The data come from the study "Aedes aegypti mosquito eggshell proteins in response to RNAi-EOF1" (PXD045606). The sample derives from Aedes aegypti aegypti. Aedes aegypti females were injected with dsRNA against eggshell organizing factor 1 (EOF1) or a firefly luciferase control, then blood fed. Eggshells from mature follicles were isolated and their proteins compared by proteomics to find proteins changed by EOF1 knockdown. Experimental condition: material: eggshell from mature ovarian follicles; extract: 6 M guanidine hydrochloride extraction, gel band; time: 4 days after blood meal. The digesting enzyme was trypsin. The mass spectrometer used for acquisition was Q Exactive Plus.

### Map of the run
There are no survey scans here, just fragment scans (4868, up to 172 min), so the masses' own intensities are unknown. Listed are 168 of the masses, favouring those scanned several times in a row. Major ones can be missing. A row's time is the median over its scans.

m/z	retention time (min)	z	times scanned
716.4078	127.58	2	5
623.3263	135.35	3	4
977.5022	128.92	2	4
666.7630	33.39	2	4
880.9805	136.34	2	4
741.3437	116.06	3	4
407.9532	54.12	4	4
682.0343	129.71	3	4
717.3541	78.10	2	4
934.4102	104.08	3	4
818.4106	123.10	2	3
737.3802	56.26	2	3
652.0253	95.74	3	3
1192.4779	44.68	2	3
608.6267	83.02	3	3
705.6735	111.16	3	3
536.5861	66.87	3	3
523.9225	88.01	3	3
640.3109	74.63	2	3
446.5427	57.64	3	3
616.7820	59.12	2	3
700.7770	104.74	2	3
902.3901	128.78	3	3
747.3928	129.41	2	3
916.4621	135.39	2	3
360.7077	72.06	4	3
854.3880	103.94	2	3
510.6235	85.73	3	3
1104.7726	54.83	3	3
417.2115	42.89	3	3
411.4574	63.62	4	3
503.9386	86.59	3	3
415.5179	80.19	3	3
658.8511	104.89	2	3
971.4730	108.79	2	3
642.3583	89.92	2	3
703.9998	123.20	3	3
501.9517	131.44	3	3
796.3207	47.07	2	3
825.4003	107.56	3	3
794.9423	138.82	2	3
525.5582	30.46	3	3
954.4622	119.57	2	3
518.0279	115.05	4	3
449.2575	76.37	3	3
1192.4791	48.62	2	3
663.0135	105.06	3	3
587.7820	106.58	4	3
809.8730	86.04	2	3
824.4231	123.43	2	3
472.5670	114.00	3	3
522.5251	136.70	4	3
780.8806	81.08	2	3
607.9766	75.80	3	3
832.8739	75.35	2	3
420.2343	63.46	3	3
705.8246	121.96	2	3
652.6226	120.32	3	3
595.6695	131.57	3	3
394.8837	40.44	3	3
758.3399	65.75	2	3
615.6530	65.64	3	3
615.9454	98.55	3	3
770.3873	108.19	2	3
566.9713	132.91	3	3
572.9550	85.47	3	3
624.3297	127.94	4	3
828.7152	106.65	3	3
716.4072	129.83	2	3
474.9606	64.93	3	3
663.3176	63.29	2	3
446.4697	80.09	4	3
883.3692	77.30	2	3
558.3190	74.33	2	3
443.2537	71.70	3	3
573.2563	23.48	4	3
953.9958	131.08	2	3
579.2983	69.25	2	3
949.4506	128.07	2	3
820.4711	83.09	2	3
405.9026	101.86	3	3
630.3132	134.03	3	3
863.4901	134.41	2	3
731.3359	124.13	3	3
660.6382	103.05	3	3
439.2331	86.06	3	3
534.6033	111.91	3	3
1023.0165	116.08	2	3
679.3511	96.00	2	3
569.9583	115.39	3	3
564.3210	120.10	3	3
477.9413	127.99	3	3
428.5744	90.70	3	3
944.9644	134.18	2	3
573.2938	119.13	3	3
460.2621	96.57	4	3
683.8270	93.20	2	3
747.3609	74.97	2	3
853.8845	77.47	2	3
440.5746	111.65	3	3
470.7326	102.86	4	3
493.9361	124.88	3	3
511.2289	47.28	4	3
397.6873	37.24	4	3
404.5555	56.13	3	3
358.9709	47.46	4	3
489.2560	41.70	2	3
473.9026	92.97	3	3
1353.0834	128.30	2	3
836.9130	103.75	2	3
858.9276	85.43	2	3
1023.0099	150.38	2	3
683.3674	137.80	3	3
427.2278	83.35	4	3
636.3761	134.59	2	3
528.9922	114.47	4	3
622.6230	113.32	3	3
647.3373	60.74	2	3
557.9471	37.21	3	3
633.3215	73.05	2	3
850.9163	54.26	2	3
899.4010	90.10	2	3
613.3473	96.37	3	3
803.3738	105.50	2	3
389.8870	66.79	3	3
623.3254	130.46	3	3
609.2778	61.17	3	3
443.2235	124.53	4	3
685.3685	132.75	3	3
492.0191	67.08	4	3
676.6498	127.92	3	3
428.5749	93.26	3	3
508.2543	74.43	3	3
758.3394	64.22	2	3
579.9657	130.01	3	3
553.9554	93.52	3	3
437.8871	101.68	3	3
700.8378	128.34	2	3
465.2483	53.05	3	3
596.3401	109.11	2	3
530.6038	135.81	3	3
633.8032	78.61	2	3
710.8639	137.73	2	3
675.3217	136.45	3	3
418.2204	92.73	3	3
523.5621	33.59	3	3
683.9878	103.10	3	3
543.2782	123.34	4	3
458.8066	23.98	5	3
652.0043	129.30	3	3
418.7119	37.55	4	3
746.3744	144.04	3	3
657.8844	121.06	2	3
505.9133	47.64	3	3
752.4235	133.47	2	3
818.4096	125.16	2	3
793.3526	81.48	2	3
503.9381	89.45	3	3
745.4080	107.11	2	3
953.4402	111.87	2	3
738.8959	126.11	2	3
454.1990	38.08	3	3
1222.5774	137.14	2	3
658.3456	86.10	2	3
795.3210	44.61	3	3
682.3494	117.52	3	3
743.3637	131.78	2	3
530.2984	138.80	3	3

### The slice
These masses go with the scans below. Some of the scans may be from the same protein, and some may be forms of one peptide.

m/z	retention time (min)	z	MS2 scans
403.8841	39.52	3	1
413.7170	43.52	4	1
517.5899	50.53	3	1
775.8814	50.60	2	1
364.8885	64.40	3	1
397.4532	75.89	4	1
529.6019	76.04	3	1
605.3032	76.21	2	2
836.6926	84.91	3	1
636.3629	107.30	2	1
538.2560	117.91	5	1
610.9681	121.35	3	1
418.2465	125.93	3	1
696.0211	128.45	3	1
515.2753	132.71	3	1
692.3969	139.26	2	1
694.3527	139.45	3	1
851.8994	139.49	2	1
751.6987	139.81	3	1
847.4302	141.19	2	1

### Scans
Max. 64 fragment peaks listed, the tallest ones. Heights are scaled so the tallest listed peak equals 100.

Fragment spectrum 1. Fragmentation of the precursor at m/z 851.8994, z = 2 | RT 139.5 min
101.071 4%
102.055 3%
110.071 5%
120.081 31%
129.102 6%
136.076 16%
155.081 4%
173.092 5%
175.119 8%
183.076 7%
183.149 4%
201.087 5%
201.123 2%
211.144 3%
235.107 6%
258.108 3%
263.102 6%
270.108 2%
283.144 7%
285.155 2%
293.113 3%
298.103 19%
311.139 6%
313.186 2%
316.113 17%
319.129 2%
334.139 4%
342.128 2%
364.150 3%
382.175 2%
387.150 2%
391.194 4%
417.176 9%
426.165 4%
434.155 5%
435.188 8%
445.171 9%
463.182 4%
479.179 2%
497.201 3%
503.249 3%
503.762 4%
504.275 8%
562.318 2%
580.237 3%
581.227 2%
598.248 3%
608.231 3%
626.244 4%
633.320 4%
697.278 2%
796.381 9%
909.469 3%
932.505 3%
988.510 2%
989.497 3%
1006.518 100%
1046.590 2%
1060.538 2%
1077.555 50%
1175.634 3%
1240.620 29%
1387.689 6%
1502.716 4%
Fragment annotation:
175.119 → y1
391.194 → y3
504.275 → y4
633.320 → y5
796.381 → y6
909.469 → y7
1006.518 → y8
503.762 → y8^2
1077.555 → y9
1240.620 → y10
1387.689 → y11
1502.716 → y12
201.087 → b2
316.113 → b3
463.182 → b4
626.244 → b5
697.278 → b6
988.510 → y8-H2O
989.497 → y8-NH3
1060.538 → y9-NH3
183.076 → b2-H2O
298.103 → b3-H2O
445.171 → b4-H2O
608.231 → b5-H2O
102.055 → a1
173.092 → a2
435.188 → a4
598.248 → a5
183.149 → internal PI-CO
201.123 → internal LS
211.144 → internal PI
235.107 → internal YA
263.102 → internal DF
283.144 → internal FY-CO
293.113 → internal YE
311.139 → internal FY
334.139 → internal ADF
382.175 → internal FYA
426.165 → internal DFY
497.201 → internal ADFY
503.249 → internal PIYE
120.081 → imm. F
136.076 → imm. Y
Sequences that fit:
1. EADFYAPIYELSER: 0.99

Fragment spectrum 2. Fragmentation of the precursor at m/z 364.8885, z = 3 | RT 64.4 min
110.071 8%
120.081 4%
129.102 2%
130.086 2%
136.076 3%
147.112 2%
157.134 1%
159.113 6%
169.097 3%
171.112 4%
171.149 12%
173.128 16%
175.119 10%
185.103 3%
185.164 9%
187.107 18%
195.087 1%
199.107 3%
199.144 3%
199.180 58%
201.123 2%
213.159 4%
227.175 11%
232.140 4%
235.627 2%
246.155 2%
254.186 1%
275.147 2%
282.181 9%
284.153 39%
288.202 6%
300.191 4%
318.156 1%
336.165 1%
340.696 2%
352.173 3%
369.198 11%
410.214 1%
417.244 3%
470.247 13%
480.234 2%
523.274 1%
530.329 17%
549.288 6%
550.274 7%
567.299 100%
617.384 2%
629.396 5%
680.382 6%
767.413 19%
Fragment annotation:
175.119 → y1
232.140 → y2
369.198 → y3
185.103 → y3^2
470.247 → y4
235.627 → y4^2
567.299 → y5
284.153 → y5^2
680.382 → y6
340.696 → y6^2
767.413 → y7
227.175 → b2
352.173 → y3-NH3
549.288 → y5-H2O
550.274 → y5-NH3
275.147 → y5-H2O^2
199.180 → a2
159.113 → internal VS-CO
169.097 → internal VS-H2O
171.112 → internal PT-CO
173.128 → internal SI-CO
185.164 → internal IV-CO
187.107 → internal VS
195.087 → internal HG
199.107 → internal PT
201.123 → internal SI
213.159 → internal IV
282.181 → internal IVS-H2O
300.191 → internal IVS
318.156 → internal PTH-H2O
336.165 → internal PTH
110.071 → imm. H
Sequences that fit:
1. LIVSIPTHGR: 0.99

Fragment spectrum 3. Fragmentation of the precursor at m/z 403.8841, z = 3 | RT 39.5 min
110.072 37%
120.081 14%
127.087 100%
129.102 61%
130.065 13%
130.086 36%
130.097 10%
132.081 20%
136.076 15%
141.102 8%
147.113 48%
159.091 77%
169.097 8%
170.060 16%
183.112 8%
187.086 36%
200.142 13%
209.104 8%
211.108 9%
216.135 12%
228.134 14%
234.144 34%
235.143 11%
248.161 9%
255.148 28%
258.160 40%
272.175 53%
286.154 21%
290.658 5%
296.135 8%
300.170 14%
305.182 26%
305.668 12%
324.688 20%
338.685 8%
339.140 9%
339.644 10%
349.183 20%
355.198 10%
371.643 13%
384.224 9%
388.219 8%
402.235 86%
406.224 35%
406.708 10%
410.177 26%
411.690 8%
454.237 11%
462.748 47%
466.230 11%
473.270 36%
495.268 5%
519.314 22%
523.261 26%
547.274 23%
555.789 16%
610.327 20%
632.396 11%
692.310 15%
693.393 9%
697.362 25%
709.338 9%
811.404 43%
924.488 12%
Fragment annotation:
147.113 → y1
234.144 → y2
305.182 → y3
402.235 → y4
473.270 → y5
610.327 → y6
305.668 → y6^2
697.362 → y7
349.183 → y7^2
811.404 → y8
924.488 → y9
462.748 → y9^2
555.789 → y10^2
286.154 → b2
129.102 → y1-H2O
130.086 → y1-NH3
216.135 → y2-H2O
384.224 → y4-H2O
228.134 → y5-H2O^2
454.237 → y9-NH3^2
547.274 → y10-NH3^2
495.268 → b4-H2O
523.261 → b10-H2O^2
258.160 → a2
141.102 → internal AP-CO
169.097 → internal AP
209.104 → internal HA
272.175 → internal WL-CO
296.135 → internal SHA
300.170 → internal WL
339.140 → internal NSH
410.177 → internal NSHA
110.072 → imm. H
159.091 → imm. W
Sequences that fit:
1. VWLNSHAPASK: 0.99

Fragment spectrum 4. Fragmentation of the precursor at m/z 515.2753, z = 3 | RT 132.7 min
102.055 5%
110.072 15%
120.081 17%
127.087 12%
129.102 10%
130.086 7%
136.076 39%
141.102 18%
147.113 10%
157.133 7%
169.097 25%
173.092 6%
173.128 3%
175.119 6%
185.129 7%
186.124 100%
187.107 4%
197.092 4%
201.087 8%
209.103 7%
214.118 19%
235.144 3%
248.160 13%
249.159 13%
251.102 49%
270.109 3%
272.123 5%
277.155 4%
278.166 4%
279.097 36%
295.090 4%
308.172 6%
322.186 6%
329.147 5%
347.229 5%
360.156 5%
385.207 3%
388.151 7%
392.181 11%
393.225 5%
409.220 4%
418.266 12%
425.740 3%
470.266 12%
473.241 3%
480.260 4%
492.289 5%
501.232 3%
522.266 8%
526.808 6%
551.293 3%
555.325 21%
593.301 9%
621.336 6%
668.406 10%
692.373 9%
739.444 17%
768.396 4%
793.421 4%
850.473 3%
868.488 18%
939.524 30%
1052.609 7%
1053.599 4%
Fragment annotation:
147.113 → y1
248.160 → y2
347.229 → y3
418.266 → y4
555.325 → y5
278.166 → y5^2
668.406 → y6
739.444 → y7
868.488 → y8
939.524 → y9
470.266 → y9^2
1052.609 → y10
526.808 → y10^2
214.118 → b2
329.147 → b3
129.102 → y1-H2O
130.086 → y1-NH3
850.473 → y8-H2O
425.740 → y8-H2O^2
197.092 → b2-NH3
186.124 → a2
157.133 → internal LA-CO
173.092 → internal AE-CO
185.129 → internal LA
201.087 → internal AE
209.103 → internal HA
249.159 → internal YL-CO
251.102 → internal DY-CO
272.123 → internal AEA
277.155 → internal YL
279.097 → internal DY
308.172 → internal HAV
322.186 → internal AIH
385.207 → internal LAEA
392.181 → internal DYL
393.225 → internal AIHA
409.220 → internal HAVT
102.055 → imm. E
110.072 → imm. H
136.076 → imm. Y
Sequences that fit:
1. NVDYLAEAIHAVTK: 0.99

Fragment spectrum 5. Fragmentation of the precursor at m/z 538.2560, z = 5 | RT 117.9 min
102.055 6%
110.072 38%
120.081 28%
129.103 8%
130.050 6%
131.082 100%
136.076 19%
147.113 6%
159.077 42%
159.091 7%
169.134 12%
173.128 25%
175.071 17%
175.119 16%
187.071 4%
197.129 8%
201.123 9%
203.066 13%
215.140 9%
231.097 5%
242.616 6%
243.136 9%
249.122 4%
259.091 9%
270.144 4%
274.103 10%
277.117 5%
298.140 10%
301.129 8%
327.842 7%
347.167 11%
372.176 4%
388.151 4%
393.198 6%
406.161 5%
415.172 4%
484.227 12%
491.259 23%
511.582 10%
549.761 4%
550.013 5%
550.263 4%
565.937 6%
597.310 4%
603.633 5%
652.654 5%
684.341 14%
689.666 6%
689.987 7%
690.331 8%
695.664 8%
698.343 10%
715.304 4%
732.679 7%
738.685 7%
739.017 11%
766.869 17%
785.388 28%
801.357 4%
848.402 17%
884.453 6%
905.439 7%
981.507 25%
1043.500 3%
Fragment annotation:
175.119 → y1
347.167 → y3
484.227 → y4
242.616 → y4^2
597.310 → y5
684.341 → y6
785.388 → y7
393.198 → y7^2
884.453 → y8
981.507 → y9
491.259 → y9^2
327.842 → y9^3
698.343 → y12^2
766.869 → y13^2
511.582 → y13^3
848.402 → y14^2
565.937 → y14^3
603.633 → y15^3
652.654 → y16^3
695.664 → y17^3
738.685 → y18^3
159.077 → b2
274.103 → b3
131.082 → a2
169.134 → internal PV-CO
173.128 → internal SL-CO
175.071 → internal DS-CO
187.071 → internal AD
197.129 → internal PV
201.123 → internal SL
203.066 → internal DS
215.140 → internal LE-CO
231.097 → internal EE-CO
243.136 → internal LE
249.122 → internal EF-CO
259.091 → internal EE
277.117 → internal EF
301.129 → internal YH
372.176 → internal LEE
388.151 → internal EEF-H2O
406.161 → internal EEF
415.172 → internal HYN
102.055 → imm. E
110.072 → imm. H
120.081 → imm. F
136.076 → imm. Y
739.017 → y18^3+i
Sequences that fit:
1. SADSLEEFLYHYNHPVTSIHGDR: 0.99

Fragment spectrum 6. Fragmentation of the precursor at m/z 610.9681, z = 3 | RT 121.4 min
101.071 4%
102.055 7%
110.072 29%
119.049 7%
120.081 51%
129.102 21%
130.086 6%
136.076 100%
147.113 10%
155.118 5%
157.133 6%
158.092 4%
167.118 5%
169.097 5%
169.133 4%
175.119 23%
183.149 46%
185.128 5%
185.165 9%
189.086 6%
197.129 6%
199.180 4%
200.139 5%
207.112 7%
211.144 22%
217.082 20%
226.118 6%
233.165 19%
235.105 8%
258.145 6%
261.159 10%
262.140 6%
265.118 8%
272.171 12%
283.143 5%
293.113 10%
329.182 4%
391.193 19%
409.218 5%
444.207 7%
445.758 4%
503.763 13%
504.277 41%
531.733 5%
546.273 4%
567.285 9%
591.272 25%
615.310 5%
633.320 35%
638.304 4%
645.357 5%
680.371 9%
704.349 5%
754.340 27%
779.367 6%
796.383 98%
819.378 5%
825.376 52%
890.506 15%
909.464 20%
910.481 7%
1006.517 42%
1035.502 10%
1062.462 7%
Against scan 1, this peptide measures about 128.10 Da heavier. Recurring here: that scan's y1, y3, y4, y5, y6, y7, y8 and y8^2. Moved by the same mass: that scan's b2 to 329.182 (b3 here), b3 to 444.207 (b4 here), b4 to 591.272 (b5 here), b5 to 754.340 (b6 here), b6 to 825.376 (b7 here).
Fragment annotation:
175.119 → y1
391.193 → y3
504.277 → y4
633.320 → y5
796.383 → y6
909.464 → y7
1006.517 → y8
503.763 → y8^2
258.145 → b2
329.182 → b3
444.207 → b4
591.272 → b5
754.340 → b6
825.376 → b7
158.092 → y1-NH3
615.310 → y5-H2O
169.097 → internal AP
183.149 → internal PI-CO
189.086 → internal SE-CO
211.144 → internal PI
217.082 → internal SE
265.118 → internal YE-CO
293.113 → internal YE
102.055 → imm. E
120.081 → imm. F
136.076 → imm. Y
Sequences that fit:
1. KEADFYAPIYELSER: 0.99

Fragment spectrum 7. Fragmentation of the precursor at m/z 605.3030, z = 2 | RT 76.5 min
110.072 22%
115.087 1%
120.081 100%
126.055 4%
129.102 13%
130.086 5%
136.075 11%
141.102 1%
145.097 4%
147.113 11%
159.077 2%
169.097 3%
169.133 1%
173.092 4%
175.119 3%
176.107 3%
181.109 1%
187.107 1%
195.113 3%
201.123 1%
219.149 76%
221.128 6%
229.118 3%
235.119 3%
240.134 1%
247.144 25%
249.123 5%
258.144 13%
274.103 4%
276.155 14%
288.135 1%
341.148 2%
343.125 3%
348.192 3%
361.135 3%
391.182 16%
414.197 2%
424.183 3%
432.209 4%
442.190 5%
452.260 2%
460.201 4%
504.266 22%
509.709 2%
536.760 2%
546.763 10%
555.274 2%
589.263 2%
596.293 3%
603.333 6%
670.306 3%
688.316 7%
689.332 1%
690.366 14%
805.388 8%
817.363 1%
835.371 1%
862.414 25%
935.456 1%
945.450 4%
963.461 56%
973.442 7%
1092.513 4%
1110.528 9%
Fragment annotation:
147.113 → y1
276.155 → y2
391.182 → y3
504.266 → y4
603.333 → y5
690.366 → y6
805.388 → y7
862.414 → y8
963.461 → y9
1110.528 → y10
247.144 → b2
348.192 → b3
129.102 → y1-H2O
130.086 → y1-NH3
258.144 → y2-H2O
945.450 → y9-H2O
1092.513 → y10-H2O
546.763 → y10-H2O^2
589.263 → b6-H2O
219.149 → a2
596.293 → parent-H2O^2
159.077 → internal TG
169.097 → internal SV-H2O
187.107 → internal SV
201.123 → internal LD-CO
221.128 → internal FT-CO
229.118 → internal LD
249.123 → internal FT
274.103 → internal TGD
361.135 → internal TGDS
120.081 → imm. F
Sequences that fit:
1. VFTGDSVLDEK: 0.99

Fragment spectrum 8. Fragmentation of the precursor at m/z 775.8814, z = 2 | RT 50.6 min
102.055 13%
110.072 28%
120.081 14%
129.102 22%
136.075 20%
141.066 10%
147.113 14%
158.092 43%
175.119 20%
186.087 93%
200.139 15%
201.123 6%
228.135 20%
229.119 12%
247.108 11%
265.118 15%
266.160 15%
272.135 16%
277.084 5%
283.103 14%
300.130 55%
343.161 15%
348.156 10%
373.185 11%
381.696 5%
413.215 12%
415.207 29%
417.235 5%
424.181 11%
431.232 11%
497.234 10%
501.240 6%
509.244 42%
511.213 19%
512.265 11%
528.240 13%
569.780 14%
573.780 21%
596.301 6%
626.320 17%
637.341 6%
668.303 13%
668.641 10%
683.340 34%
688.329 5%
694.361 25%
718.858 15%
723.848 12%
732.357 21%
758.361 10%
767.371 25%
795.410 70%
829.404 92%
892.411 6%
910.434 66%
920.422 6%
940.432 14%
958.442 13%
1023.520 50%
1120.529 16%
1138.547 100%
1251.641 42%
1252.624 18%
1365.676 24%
Fragment annotation:
175.119 → y1
509.244 → y4
637.341 → y5
694.361 → y6
795.410 → y7
910.434 → y8
1023.520 → y9
512.265 → y9^2
1138.547 → y10
569.780 → y10^2
1251.641 → y11
626.320 → y11^2
1365.676 → y12
683.340 → y12^2
718.858 → y13^2
186.087 → b2
300.130 → b3
413.215 → b4
528.240 → b5
1120.529 → y10-H2O
283.103 → b3-NH3
511.213 → b5-NH3
158.092 → a2
272.135 → a3
767.371 → parent-NH3^2
200.139 → internal NL-CO
201.123 → internal LD-CO
228.135 → internal NL
229.119 → internal LD
343.161 → internal NLD
136.075 → imm. Y
Sequences that fit:
1. NANLDLDTGKGNYR: 0.99

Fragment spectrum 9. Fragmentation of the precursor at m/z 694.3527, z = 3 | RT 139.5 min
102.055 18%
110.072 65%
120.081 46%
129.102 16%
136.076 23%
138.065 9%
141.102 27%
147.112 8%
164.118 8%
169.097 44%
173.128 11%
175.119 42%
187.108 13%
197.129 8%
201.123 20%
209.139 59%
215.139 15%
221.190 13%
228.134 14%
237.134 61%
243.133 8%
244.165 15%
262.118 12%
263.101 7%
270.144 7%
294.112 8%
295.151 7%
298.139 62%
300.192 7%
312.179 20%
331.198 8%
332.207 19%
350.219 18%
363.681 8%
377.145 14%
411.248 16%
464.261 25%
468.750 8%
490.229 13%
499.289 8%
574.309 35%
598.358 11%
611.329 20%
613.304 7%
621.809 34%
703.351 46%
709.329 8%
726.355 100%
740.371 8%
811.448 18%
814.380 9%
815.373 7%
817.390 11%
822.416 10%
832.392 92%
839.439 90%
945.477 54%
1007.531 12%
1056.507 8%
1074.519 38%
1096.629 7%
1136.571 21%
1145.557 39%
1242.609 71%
Fragment annotation:
175.119 → y1
312.179 → y2
411.248 → y3
574.309 → y4
703.351 → y5
832.392 → y6
945.477 → y7
1074.519 → y8
1145.557 → y9
1242.609 → y10
621.809 → y10^2
237.134 → b2
350.219 → b3
464.261 → b4
611.329 → b5
726.355 → b6
363.681 → b6^2
839.439 → b7
468.750 → b8^2
1007.531 → b9
1136.571 → b10
295.151 → y2-NH3
814.380 → y6-H2O
815.373 → y6-NH3
1056.507 → y8-H2O
332.207 → b3-H2O
709.329 → b6-NH3
822.416 → b7-NH3
209.139 → a2
811.448 → a7
141.102 → internal PA-CO
169.097 → internal PA
215.139 → internal EI-CO
228.134 → internal IN
243.133 → internal EI
262.118 → internal NF
263.101 → internal FD
298.139 → internal PAE
377.145 → internal NFD
490.229 → internal INFD
102.055 → imm. E
110.072 → imm. H
120.081 → imm. F
136.076 → imm. Y
Sequences that fit:
1. HVINFDLPAEIEEYVHR: 0.99

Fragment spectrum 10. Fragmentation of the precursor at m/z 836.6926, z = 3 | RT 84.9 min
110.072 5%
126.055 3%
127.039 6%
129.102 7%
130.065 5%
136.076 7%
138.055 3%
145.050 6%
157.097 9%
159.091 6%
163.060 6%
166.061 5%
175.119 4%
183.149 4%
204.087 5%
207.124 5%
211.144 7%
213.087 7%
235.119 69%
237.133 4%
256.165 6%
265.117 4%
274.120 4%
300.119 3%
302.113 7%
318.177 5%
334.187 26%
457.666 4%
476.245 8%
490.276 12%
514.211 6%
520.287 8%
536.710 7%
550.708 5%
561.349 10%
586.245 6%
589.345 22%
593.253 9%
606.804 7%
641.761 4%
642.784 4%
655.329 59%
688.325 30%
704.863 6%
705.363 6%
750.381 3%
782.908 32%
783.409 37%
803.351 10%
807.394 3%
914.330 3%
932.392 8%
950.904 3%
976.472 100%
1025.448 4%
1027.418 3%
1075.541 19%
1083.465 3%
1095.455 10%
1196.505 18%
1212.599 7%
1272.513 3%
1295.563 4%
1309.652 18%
Fragment annotation:
318.177 → y3
476.245 → y5
688.325 → y7
803.351 → y8
932.392 → y9
1095.455 → y10
1196.505 → y11
1295.563 → y12
211.144 → b2
1027.418 → b10
514.211 → b10^2
129.102 → y1-H2O
183.149 → a2
110.072 → imm. H
136.076 → imm. Y
159.091 → imm. W
Sequences that fit:
1. LPDSSGEHGM(+15.99)WVTYEDPDSAGNK: 0.90

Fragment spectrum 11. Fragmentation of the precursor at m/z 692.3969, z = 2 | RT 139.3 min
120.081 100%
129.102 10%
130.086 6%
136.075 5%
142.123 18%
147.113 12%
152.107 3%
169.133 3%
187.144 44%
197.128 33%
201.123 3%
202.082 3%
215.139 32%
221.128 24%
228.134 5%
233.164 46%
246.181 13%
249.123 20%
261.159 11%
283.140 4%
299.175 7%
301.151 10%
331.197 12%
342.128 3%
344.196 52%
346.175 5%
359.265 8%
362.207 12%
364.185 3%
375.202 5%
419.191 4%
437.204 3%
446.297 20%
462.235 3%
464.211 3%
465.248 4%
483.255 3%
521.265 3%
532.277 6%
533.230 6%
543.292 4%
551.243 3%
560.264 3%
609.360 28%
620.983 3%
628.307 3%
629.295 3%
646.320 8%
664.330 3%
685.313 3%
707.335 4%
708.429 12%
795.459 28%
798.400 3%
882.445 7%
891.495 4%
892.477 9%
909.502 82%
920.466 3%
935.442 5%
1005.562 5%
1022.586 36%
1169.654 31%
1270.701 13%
Fragment annotation:
147.113 → y1
246.181 → y2
359.265 → y3
446.297 → y4
609.360 → y5
708.429 → y6
795.459 → y7
909.502 → y8
1022.586 → y9
1169.654 → y10
1270.701 → y11
215.139 → b2
362.207 → b3
129.102 → y1-H2O
130.086 → y1-NH3
891.495 → y8-H2O
892.477 → y8-NH3
1005.562 → y9-NH3
197.128 → b2-H2O
344.196 → b3-H2O
187.144 → a2
201.123 → internal SI
202.082 → internal NS
221.128 → internal TF-CO
228.134 → internal IN
233.164 → internal FI-CO
249.123 → internal TF
261.159 → internal FI
283.140 → internal NSV-H2O
301.151 → internal NSV
346.175 → internal YSI-H2O
364.185 → internal YSI
375.202 → internal FIN
437.204 → internal SVYS
462.235 → internal FINS
464.211 → internal NSVY
120.081 → imm. F
136.075 → imm. Y
Sequences that fit:
1. ITFINSVYSIVK: 0.99
Looks chimeric with: ESPPEDVFIKDIFNDPSK (3+), giving y3 331.197, y5 560.264, y6 707.335, y8 935.442

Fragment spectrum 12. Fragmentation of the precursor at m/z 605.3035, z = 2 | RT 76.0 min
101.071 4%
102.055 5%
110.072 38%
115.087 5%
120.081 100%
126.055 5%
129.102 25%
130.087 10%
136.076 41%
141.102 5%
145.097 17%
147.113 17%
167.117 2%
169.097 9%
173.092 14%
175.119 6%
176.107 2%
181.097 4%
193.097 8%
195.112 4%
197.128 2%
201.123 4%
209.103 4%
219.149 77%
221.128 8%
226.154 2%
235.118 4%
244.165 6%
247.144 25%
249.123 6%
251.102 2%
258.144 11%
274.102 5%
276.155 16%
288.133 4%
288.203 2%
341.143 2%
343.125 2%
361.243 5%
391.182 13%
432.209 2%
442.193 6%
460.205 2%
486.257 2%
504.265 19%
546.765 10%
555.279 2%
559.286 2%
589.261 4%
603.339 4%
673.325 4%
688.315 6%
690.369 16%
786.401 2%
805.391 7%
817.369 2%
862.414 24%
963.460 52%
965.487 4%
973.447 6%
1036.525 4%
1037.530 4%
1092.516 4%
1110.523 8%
The same precursor as scan 7. The peaks in common include that scan's y3, y4, y5, y6, y7, y8, y9 and y10.
Fragment annotation:
147.113 → y1
276.155 → y2
391.182 → y3
504.265 → y4
603.339 → y5
690.369 → y6
805.391 → y7
862.414 → y8
963.460 → y9
1110.523 → y10
247.144 → b2
129.102 → y1-H2O
130.087 → y1-NH3
258.144 → y2-H2O
486.257 → y4-H2O
1092.516 → y10-H2O
546.765 → y10-H2O^2
589.261 → b6-H2O
219.149 → a2
221.128 → internal FT-CO
249.123 → internal FT
274.102 → internal TGD
102.055 → imm. E
120.081 → imm. F
Sequences that fit:
1. VFTGDSVLDEK: 0.99

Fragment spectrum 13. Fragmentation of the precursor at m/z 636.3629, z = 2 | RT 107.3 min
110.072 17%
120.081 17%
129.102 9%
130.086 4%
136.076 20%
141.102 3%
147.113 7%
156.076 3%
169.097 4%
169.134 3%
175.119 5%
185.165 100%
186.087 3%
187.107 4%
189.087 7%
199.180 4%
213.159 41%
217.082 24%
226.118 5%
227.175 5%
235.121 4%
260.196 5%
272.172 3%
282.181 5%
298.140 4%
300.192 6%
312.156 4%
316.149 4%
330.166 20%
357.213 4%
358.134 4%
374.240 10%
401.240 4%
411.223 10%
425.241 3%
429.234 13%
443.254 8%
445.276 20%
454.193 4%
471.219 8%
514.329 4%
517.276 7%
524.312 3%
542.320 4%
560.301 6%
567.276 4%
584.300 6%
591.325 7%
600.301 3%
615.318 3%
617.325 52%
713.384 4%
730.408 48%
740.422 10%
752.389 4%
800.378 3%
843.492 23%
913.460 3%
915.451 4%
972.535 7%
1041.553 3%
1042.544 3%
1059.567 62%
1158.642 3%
Fragment annotation:
147.113 → y1
260.196 → y2
374.240 → y3
445.276 → y4
560.301 → y5
617.325 → y6
730.408 → y7
843.492 → y8
972.535 → y9
1059.567 → y10
1158.642 → y11
213.159 → b2
300.192 → b3
429.234 → b4
542.320 → b5
129.102 → y1-H2O
130.086 → y1-NH3
357.213 → y3-NH3
600.301 → y6-NH3
713.384 → y7-NH3
1041.553 → y10-H2O
1042.544 → y10-NH3
282.181 → b3-H2O
411.223 → b4-H2O
524.312 → b5-H2O
185.165 → a2
401.240 → a4
169.097 → internal VS-H2O
186.087 → internal AN
187.107 → internal VS
189.087 → internal SE-CO
199.180 → internal IL-CO
217.082 → internal SE
227.175 → internal IL
298.140 → internal VSE-H2O
312.156 → internal SEI-H2O
316.149 → internal VSE
330.166 → internal SEI
358.134 → internal GDAN
Sequences that fit:
1. LVSEILGDANLK: 0.99

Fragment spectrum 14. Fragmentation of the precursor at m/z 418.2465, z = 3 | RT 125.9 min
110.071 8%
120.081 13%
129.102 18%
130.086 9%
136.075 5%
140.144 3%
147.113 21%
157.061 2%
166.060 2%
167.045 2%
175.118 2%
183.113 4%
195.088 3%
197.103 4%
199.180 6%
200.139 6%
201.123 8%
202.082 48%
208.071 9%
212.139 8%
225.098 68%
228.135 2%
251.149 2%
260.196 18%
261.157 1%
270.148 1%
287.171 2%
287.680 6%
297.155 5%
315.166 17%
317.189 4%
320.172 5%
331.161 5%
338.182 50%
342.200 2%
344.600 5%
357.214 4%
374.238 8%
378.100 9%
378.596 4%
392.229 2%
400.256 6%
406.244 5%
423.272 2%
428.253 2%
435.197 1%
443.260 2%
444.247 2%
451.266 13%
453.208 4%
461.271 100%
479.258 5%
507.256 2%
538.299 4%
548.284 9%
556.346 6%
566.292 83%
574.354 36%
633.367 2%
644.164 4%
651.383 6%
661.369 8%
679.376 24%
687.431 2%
Fragment annotation:
147.113 → y1
260.196 → y2
374.238 → y3
461.271 → y4
574.354 → y5
287.680 → y5^2
225.098 → b2
338.182 → b3
451.266 → b4
566.292 → b5
679.376 → b6
129.102 → y1-H2O
130.086 → y1-NH3
357.214 → y3-NH3
443.260 → y4-H2O
444.247 → y4-NH3
556.346 → y5-H2O
320.172 → b3-H2O
548.284 → b5-H2O
661.369 → b6-H2O
197.103 → a2
423.272 → a4
538.299 → a5
651.383 → a6
183.113 → internal LS-H2O
200.139 → internal NI-CO
201.123 → internal LS
202.082 → internal SN
228.135 → internal NI
251.149 → internal HL
297.155 → internal LSN-H2O
315.166 → internal LSN
342.200 → internal LLD
479.258 → internal HLLD
110.071 → imm. H
Sequences that fit:
1. SHLLDLLSNIK: 0.99

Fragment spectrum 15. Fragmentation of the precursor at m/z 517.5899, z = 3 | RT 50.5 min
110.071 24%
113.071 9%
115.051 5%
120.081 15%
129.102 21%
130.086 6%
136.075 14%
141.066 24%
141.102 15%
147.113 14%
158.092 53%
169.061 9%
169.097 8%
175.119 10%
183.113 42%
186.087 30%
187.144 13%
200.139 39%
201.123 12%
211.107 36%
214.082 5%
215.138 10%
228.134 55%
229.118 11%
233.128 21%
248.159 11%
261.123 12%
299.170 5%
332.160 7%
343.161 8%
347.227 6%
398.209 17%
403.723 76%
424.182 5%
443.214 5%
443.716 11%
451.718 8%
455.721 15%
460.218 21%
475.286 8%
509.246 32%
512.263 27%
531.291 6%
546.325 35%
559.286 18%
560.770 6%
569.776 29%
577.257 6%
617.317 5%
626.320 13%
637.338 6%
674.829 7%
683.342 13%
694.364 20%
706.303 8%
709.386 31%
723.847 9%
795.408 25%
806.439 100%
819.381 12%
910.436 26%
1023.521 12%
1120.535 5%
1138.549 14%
Same neutral mass as scan 8, in a different charge state and at about the same time. Recurring here: scan 8's y7, y8, y9, y9^2, y10, y10^2, y11^2 and y12^2.
Fragment annotation:
175.119 → y1
509.246 → y4
637.338 → y5
694.364 → y6
795.408 → y7
398.209 → y7^2
910.436 → y8
455.721 → y8^2
1023.521 → y9
512.263 → y9^2
1138.549 → y10
569.776 → y10^2
626.320 → y11^2
683.342 → y12^2
186.087 → b2
1120.535 → y10-H2O
560.770 → y10-H2O^2
617.317 → y11-H2O^2
674.829 → y12-NH3^2
169.061 → b2-NH3
158.092 → a2
299.170 → internal ANL
343.161 → internal NLD
136.075 → imm. Y
Sequences that fit:
1. NANLDLDTGKGNYR: 0.99

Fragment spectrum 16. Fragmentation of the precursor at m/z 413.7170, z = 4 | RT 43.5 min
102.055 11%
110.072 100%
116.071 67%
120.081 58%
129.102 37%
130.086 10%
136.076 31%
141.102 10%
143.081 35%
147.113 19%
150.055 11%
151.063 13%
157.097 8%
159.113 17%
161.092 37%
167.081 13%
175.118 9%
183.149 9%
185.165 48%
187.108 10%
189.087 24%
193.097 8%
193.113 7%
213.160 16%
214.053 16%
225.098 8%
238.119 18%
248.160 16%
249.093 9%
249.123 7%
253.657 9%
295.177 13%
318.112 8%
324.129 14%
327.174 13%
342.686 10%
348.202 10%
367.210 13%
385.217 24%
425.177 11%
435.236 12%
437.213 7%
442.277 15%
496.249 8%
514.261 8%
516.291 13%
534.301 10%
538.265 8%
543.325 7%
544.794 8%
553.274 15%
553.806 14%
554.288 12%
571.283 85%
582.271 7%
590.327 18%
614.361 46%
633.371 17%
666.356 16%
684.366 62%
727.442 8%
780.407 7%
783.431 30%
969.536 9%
Fragment annotation:
147.113 → y1
248.160 → y2
385.217 → y3
193.113 → y3^2
514.261 → y4
571.283 → y5
684.366 → y6
342.686 → y6^2
783.431 → y7
969.536 → y9
553.806 → y10^2
189.087 → b2
129.102 → y1-H2O
130.086 → y1-NH3
116.071 → y2-NH3^2
367.210 → y3-H2O
496.249 → y4-H2O
249.123 → y4-NH3^2
553.274 → y5-H2O
666.356 → y6-H2O
544.794 → y10-H2O^2
318.112 → b3-H2O
161.092 → a2
159.113 → internal SV-CO
185.165 → internal VL-CO
187.108 → internal SV
213.160 → internal VL
225.098 → internal HS
324.129 → internal GEH
348.202 → internal PLH
425.177 → internal GEHT
435.236 → internal PLHS
437.213 → internal LGEH
534.301 → internal PLHSV
633.371 → internal PLHSVV
102.055 → imm. E
110.072 → imm. H
Sequences that fit:
1. STM(+15.99)PLHSVVLGEHTK: 0.99

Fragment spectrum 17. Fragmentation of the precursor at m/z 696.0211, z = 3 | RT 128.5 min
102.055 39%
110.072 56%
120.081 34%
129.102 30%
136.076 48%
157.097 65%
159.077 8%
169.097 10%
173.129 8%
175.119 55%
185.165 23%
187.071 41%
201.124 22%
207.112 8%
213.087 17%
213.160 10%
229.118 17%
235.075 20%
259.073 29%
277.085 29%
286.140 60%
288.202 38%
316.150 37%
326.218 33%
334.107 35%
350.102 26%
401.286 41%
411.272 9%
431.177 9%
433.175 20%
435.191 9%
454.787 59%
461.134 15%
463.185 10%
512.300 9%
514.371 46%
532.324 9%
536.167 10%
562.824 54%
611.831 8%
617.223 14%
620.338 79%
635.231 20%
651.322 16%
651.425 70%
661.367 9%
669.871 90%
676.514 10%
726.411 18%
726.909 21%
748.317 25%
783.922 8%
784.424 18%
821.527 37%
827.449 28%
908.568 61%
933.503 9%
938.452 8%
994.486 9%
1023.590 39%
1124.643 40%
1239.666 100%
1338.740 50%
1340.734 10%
Fragment annotation:
175.119 → y1
288.202 → y2
401.286 → y3
514.371 → y4
651.425 → y5
326.218 → y5^2
821.527 → y7
411.272 → y7^2
908.568 → y8
454.787 → y8^2
1023.590 → y9
512.300 → y9^2
1124.643 → y10
562.824 → y10^2
1239.666 → y11
620.338 → y11^2
1338.740 → y12
669.871 → y12^2
726.411 → y13^2
783.922 → y14^2
827.449 → y15^2
157.097 → b2
286.140 → b3
433.175 → b4
635.231 → b6
748.317 → b7
617.223 → b6-H2O
129.102 → a2
159.077 → internal GE-CO
185.165 → internal IV-CO
187.071 → internal GE
201.124 → internal DI-CO
213.160 → internal IV
229.118 → internal DI
235.075 → internal M(+15.99)S
259.073 → internal EM(+15.99)-H2O
277.085 → internal EM(+15.99)
316.150 → internal SDI
334.107 → internal GEM(+15.99)
350.102 → internal M(+15.99)SD
431.177 → internal VDTD
463.185 → internal M(+15.99)SDI
102.055 → imm. E
110.072 → imm. H
726.909 → y13^2+i
Sequences that fit:
1. VGEM(+15.99)SDIVDTDSGLHLILR: 0.99

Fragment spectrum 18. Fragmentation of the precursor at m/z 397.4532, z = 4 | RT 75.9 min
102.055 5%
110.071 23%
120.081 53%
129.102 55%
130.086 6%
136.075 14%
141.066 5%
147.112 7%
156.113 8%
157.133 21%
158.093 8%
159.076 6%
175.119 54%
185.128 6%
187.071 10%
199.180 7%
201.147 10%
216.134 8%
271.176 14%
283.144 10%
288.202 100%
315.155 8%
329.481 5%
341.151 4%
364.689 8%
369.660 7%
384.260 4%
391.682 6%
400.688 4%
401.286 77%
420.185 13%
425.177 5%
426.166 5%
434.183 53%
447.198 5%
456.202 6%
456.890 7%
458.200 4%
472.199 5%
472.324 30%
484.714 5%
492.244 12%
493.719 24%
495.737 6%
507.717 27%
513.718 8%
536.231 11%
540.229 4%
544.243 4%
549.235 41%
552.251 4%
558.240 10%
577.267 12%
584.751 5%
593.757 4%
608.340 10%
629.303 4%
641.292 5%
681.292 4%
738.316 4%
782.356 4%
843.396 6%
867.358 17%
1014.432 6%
Fragment annotation:
175.119 → y1
288.202 → y2
401.286 → y3
201.147 → y3^2
472.324 → y4
187.071 → b2
738.316 → b6
369.660 → b6^2
867.358 → b7
434.183 → b7^2
1014.432 → b8
507.717 → b8^2
558.240 → b9^2
593.757 → b10^2
158.093 → y1-NH3
271.176 → y2-NH3
384.260 → y3-NH3
425.177 → b7-H2O^2
549.235 → b9-H2O^2
584.751 → b10-H2O^2
641.292 → b11-H2O^2
159.076 → a2
157.133 → internal AL-CO
185.128 → internal AL
552.251 → internal EHRE
102.055 → imm. E
110.071 → imm. H
120.081 → imm. F
Sequences that fit:
1. ADEHREEFTALLR: 0.99

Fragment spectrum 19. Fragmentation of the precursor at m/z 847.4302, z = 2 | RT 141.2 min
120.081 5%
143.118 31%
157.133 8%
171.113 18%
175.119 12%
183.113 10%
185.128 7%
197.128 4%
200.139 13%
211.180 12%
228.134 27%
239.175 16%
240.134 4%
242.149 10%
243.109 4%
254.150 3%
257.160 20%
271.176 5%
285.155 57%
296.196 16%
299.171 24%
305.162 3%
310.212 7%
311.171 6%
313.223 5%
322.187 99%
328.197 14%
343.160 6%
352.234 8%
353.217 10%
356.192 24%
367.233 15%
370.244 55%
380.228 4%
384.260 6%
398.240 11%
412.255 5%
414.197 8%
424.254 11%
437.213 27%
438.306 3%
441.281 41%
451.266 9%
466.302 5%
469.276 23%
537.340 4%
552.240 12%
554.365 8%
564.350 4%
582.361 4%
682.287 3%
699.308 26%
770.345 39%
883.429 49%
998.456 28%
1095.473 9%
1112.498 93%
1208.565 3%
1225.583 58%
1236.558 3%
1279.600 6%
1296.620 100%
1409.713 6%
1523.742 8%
Fragment annotation:
175.119 → y1
322.187 → y2
437.213 → y3
552.240 → y4
699.308 → y5
770.345 → y6
883.429 → y7
998.456 → y8
1112.498 → y9
1225.583 → y10
1296.620 → y11
1409.713 → y12
1523.742 → y14
171.113 → b2
228.134 → b3
285.155 → b4
398.240 → b5
469.276 → b6
582.361 → b7
305.162 → y2-NH3
682.287 → y5-NH3
1095.473 → y9-NH3
1208.565 → y10-NH3
1279.600 → y11-NH3
380.228 → b5-H2O
451.266 → b6-H2O
564.350 → b7-H2O
143.118 → a2
200.139 → a3
257.160 → a4
370.244 → a5
441.281 → a6
554.365 → a7
157.133 → internal IA-CO
185.128 → internal IA
242.149 → internal GIA
299.171 → internal AIN
343.160 → internal IND
412.255 → internal IAIN
414.197 → internal AIND
120.081 → imm. F
Sequences that fit:
1. GLGGIAINDLAFDDFR: 0.99

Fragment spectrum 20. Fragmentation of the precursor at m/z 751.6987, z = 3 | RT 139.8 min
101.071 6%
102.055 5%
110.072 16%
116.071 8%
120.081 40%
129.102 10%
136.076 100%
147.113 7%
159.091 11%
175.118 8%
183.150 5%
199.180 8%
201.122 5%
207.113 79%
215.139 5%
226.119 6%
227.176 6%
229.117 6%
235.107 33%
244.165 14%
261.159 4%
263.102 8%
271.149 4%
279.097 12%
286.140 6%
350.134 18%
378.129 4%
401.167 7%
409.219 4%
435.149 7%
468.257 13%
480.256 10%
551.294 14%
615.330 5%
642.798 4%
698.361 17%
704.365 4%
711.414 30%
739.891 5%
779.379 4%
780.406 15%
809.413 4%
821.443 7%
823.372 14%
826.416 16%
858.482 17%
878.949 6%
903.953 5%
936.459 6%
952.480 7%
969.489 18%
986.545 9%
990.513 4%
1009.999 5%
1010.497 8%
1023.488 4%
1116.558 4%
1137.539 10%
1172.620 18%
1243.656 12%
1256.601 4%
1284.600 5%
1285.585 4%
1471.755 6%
Fragment annotation:
147.113 → y1
244.165 → y2
711.414 → y6
858.482 → y7
986.545 → y8
1172.620 → y9
1243.656 → y10
1471.755 → y12
821.443 → y14^2
878.949 → y15^2
952.480 → y16^2
1009.999 → y17^2
235.107 → b2
350.134 → b3
129.102 → y1-H2O
207.113 → a2
201.122 → internal ID-CO
226.119 → internal PQ
229.117 → internal ID
263.102 → internal DF
279.097 → internal YD
286.140 → internal DGI
378.129 → internal DFD
401.167 → internal DGID
435.149 → internal DFDG
468.257 → internal PQNK
101.071 → imm. Q
120.081 → imm. F
136.076 → imm. Y
159.091 → imm. W
1010.497 → y17^2+i
Sequences that fit:
1. AYDFDGIDLAWQFPQNKPK: 0.90

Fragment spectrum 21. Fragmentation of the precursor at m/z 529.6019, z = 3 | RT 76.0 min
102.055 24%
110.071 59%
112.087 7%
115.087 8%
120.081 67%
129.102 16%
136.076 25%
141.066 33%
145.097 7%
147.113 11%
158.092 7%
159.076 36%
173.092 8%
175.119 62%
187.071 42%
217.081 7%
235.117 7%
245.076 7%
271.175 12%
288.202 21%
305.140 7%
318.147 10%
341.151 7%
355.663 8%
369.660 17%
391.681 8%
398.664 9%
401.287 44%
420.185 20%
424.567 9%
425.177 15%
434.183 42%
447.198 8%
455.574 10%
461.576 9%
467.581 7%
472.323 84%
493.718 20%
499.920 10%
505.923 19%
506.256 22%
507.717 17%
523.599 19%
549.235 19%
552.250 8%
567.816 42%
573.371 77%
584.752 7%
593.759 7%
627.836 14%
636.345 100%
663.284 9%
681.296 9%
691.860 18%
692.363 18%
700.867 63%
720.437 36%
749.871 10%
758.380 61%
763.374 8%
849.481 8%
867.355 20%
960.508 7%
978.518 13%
Same neutral mass as scan 18, at another charge and at about the same time. Recurring here: that scan's b7, b7^2, b8^2, b10^2, y1, y2, y3 and y4.
Fragment annotation:
175.119 → y1
288.202 → y2
401.287 → y3
472.323 → y4
573.371 → y5
720.437 → y6
849.481 → y7
978.518 → y8
567.816 → y9^2
636.345 → y10^2
424.567 → y10^3
700.867 → y11^2
467.581 → y11^3
758.380 → y12^2
505.923 → y12^3
187.071 → b2
305.140 → b5^2
369.660 → b6^2
867.355 → b7
434.183 → b7^2
507.717 → b8^2
593.759 → b10^2
158.092 → y1-NH3
271.175 → y2-NH3
960.508 → y8-H2O
627.836 → y10-NH3^2
691.860 → y11-H2O^2
749.871 → y12-NH3^2
425.177 → b7-H2O^2
549.235 → b9-H2O^2
584.752 → b10-H2O^2
159.076 → a2
523.599 → parent-H2O^3
145.097 → internal TA-CO
173.092 → internal TA
217.081 → internal DE-CO
245.076 → internal DE
552.250 → internal EHRE
102.055 → imm. E
110.071 → imm. H
112.087 → imm. R-NH3
120.081 → imm. F
506.256 → y12^3+i
692.363 → y11-H2O^2+i
Sequences that fit:
1. ADEHREEFTALLR: 0.99

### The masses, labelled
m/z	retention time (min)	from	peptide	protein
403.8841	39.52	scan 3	VWLNSHAPASK	AAEL002023-PA (Q17JL4)
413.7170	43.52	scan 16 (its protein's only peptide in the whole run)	STM(+15.99)PLHSVVLGEHTK	CLIP domain-containing serine protease (A0A1S4F444) (rests on one peptide)
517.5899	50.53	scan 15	NANLDLDTGKGNYR	AAEL002023-PA (Q17JL4)
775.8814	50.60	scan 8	NANLDLDTGKGNYR	AAEL002023-PA (Q17JL4)
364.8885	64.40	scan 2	LIVSIPTHGR	AAEL002023-PA (Q17JL4)
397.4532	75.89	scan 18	ADEHREEFTALLR	AAEL002023-PA (Q17JL4)
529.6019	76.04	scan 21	ADEHREEFTALLR	AAEL002023-PA (Q17JL4)
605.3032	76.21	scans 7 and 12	VFTGDSVLDEK	AAEL002023-PA (Q17JL4)
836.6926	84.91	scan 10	LPDSSGEHGM(+15.99)WVTYEDPDSAGNK	AAEL002023-PA (Q17JL4)
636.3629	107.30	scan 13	LVSEILGDANLK	Aspartate aminotransferase (Q17ID0)
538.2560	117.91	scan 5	SADSLEEFLYHYNHPVTSIHGDR	RNA helicase (A0A1S4F806)
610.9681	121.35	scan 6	KEADFYAPIYELSER	AAEL002023-PA (Q17JL4)
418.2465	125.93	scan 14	SHLLDLLSNIK	RNA helicase (A0A1S4F806)
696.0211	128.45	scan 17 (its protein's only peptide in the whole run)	VGEM(+15.99)SDIVDTDSGLHLILR	Peptidyl-prolyl cis-trans isomerase (Q16UF6) (rests on one peptide)
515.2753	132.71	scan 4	NVDYLAEAIHAVTK	Aspartate aminotransferase (Q17ID0)
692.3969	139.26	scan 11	ITFINSVYSIVK	AAEL002023-PA (Q17JL4)
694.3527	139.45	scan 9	HVINFDLPAEIEEYVHR	RNA helicase (A0A1S4F806)
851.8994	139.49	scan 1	EADFYAPIYELSER	AAEL002023-PA (Q17JL4)
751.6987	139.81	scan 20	AYDFDGIDLAWQFPQNKPK	AAEL002023-PA (Q17JL4)
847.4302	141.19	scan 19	GLGGIAINDLAFDDFR	AAEL002023-PA (Q17JL4)

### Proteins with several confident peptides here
- Scans 1, 2, 3, 6, 7, 8, 10, 11, 12, 15, 18, 19, 20 and 21: 11 peptides of AAEL002023-PA (AaeL_AAEL002023, Q17JL4). These scans cover residues 80-93, 134-164, 180-203, 257-271, 283-303, 378-400 and 408-423 of its 441 residues.
- Scans 4 and 13: 2 peptides of Aspartate aminotransferase (AaeL_AAEL002399, Q17ID0). These scans cover residues 325-336 and 416-429 of its 429 residues.
- Scans 5, 9 and 14: 3 peptides of RNA helicase (5564860, A0A1S4F806). These scans cover residues 538-548, 569-591 and 628-644 of its 796 residues.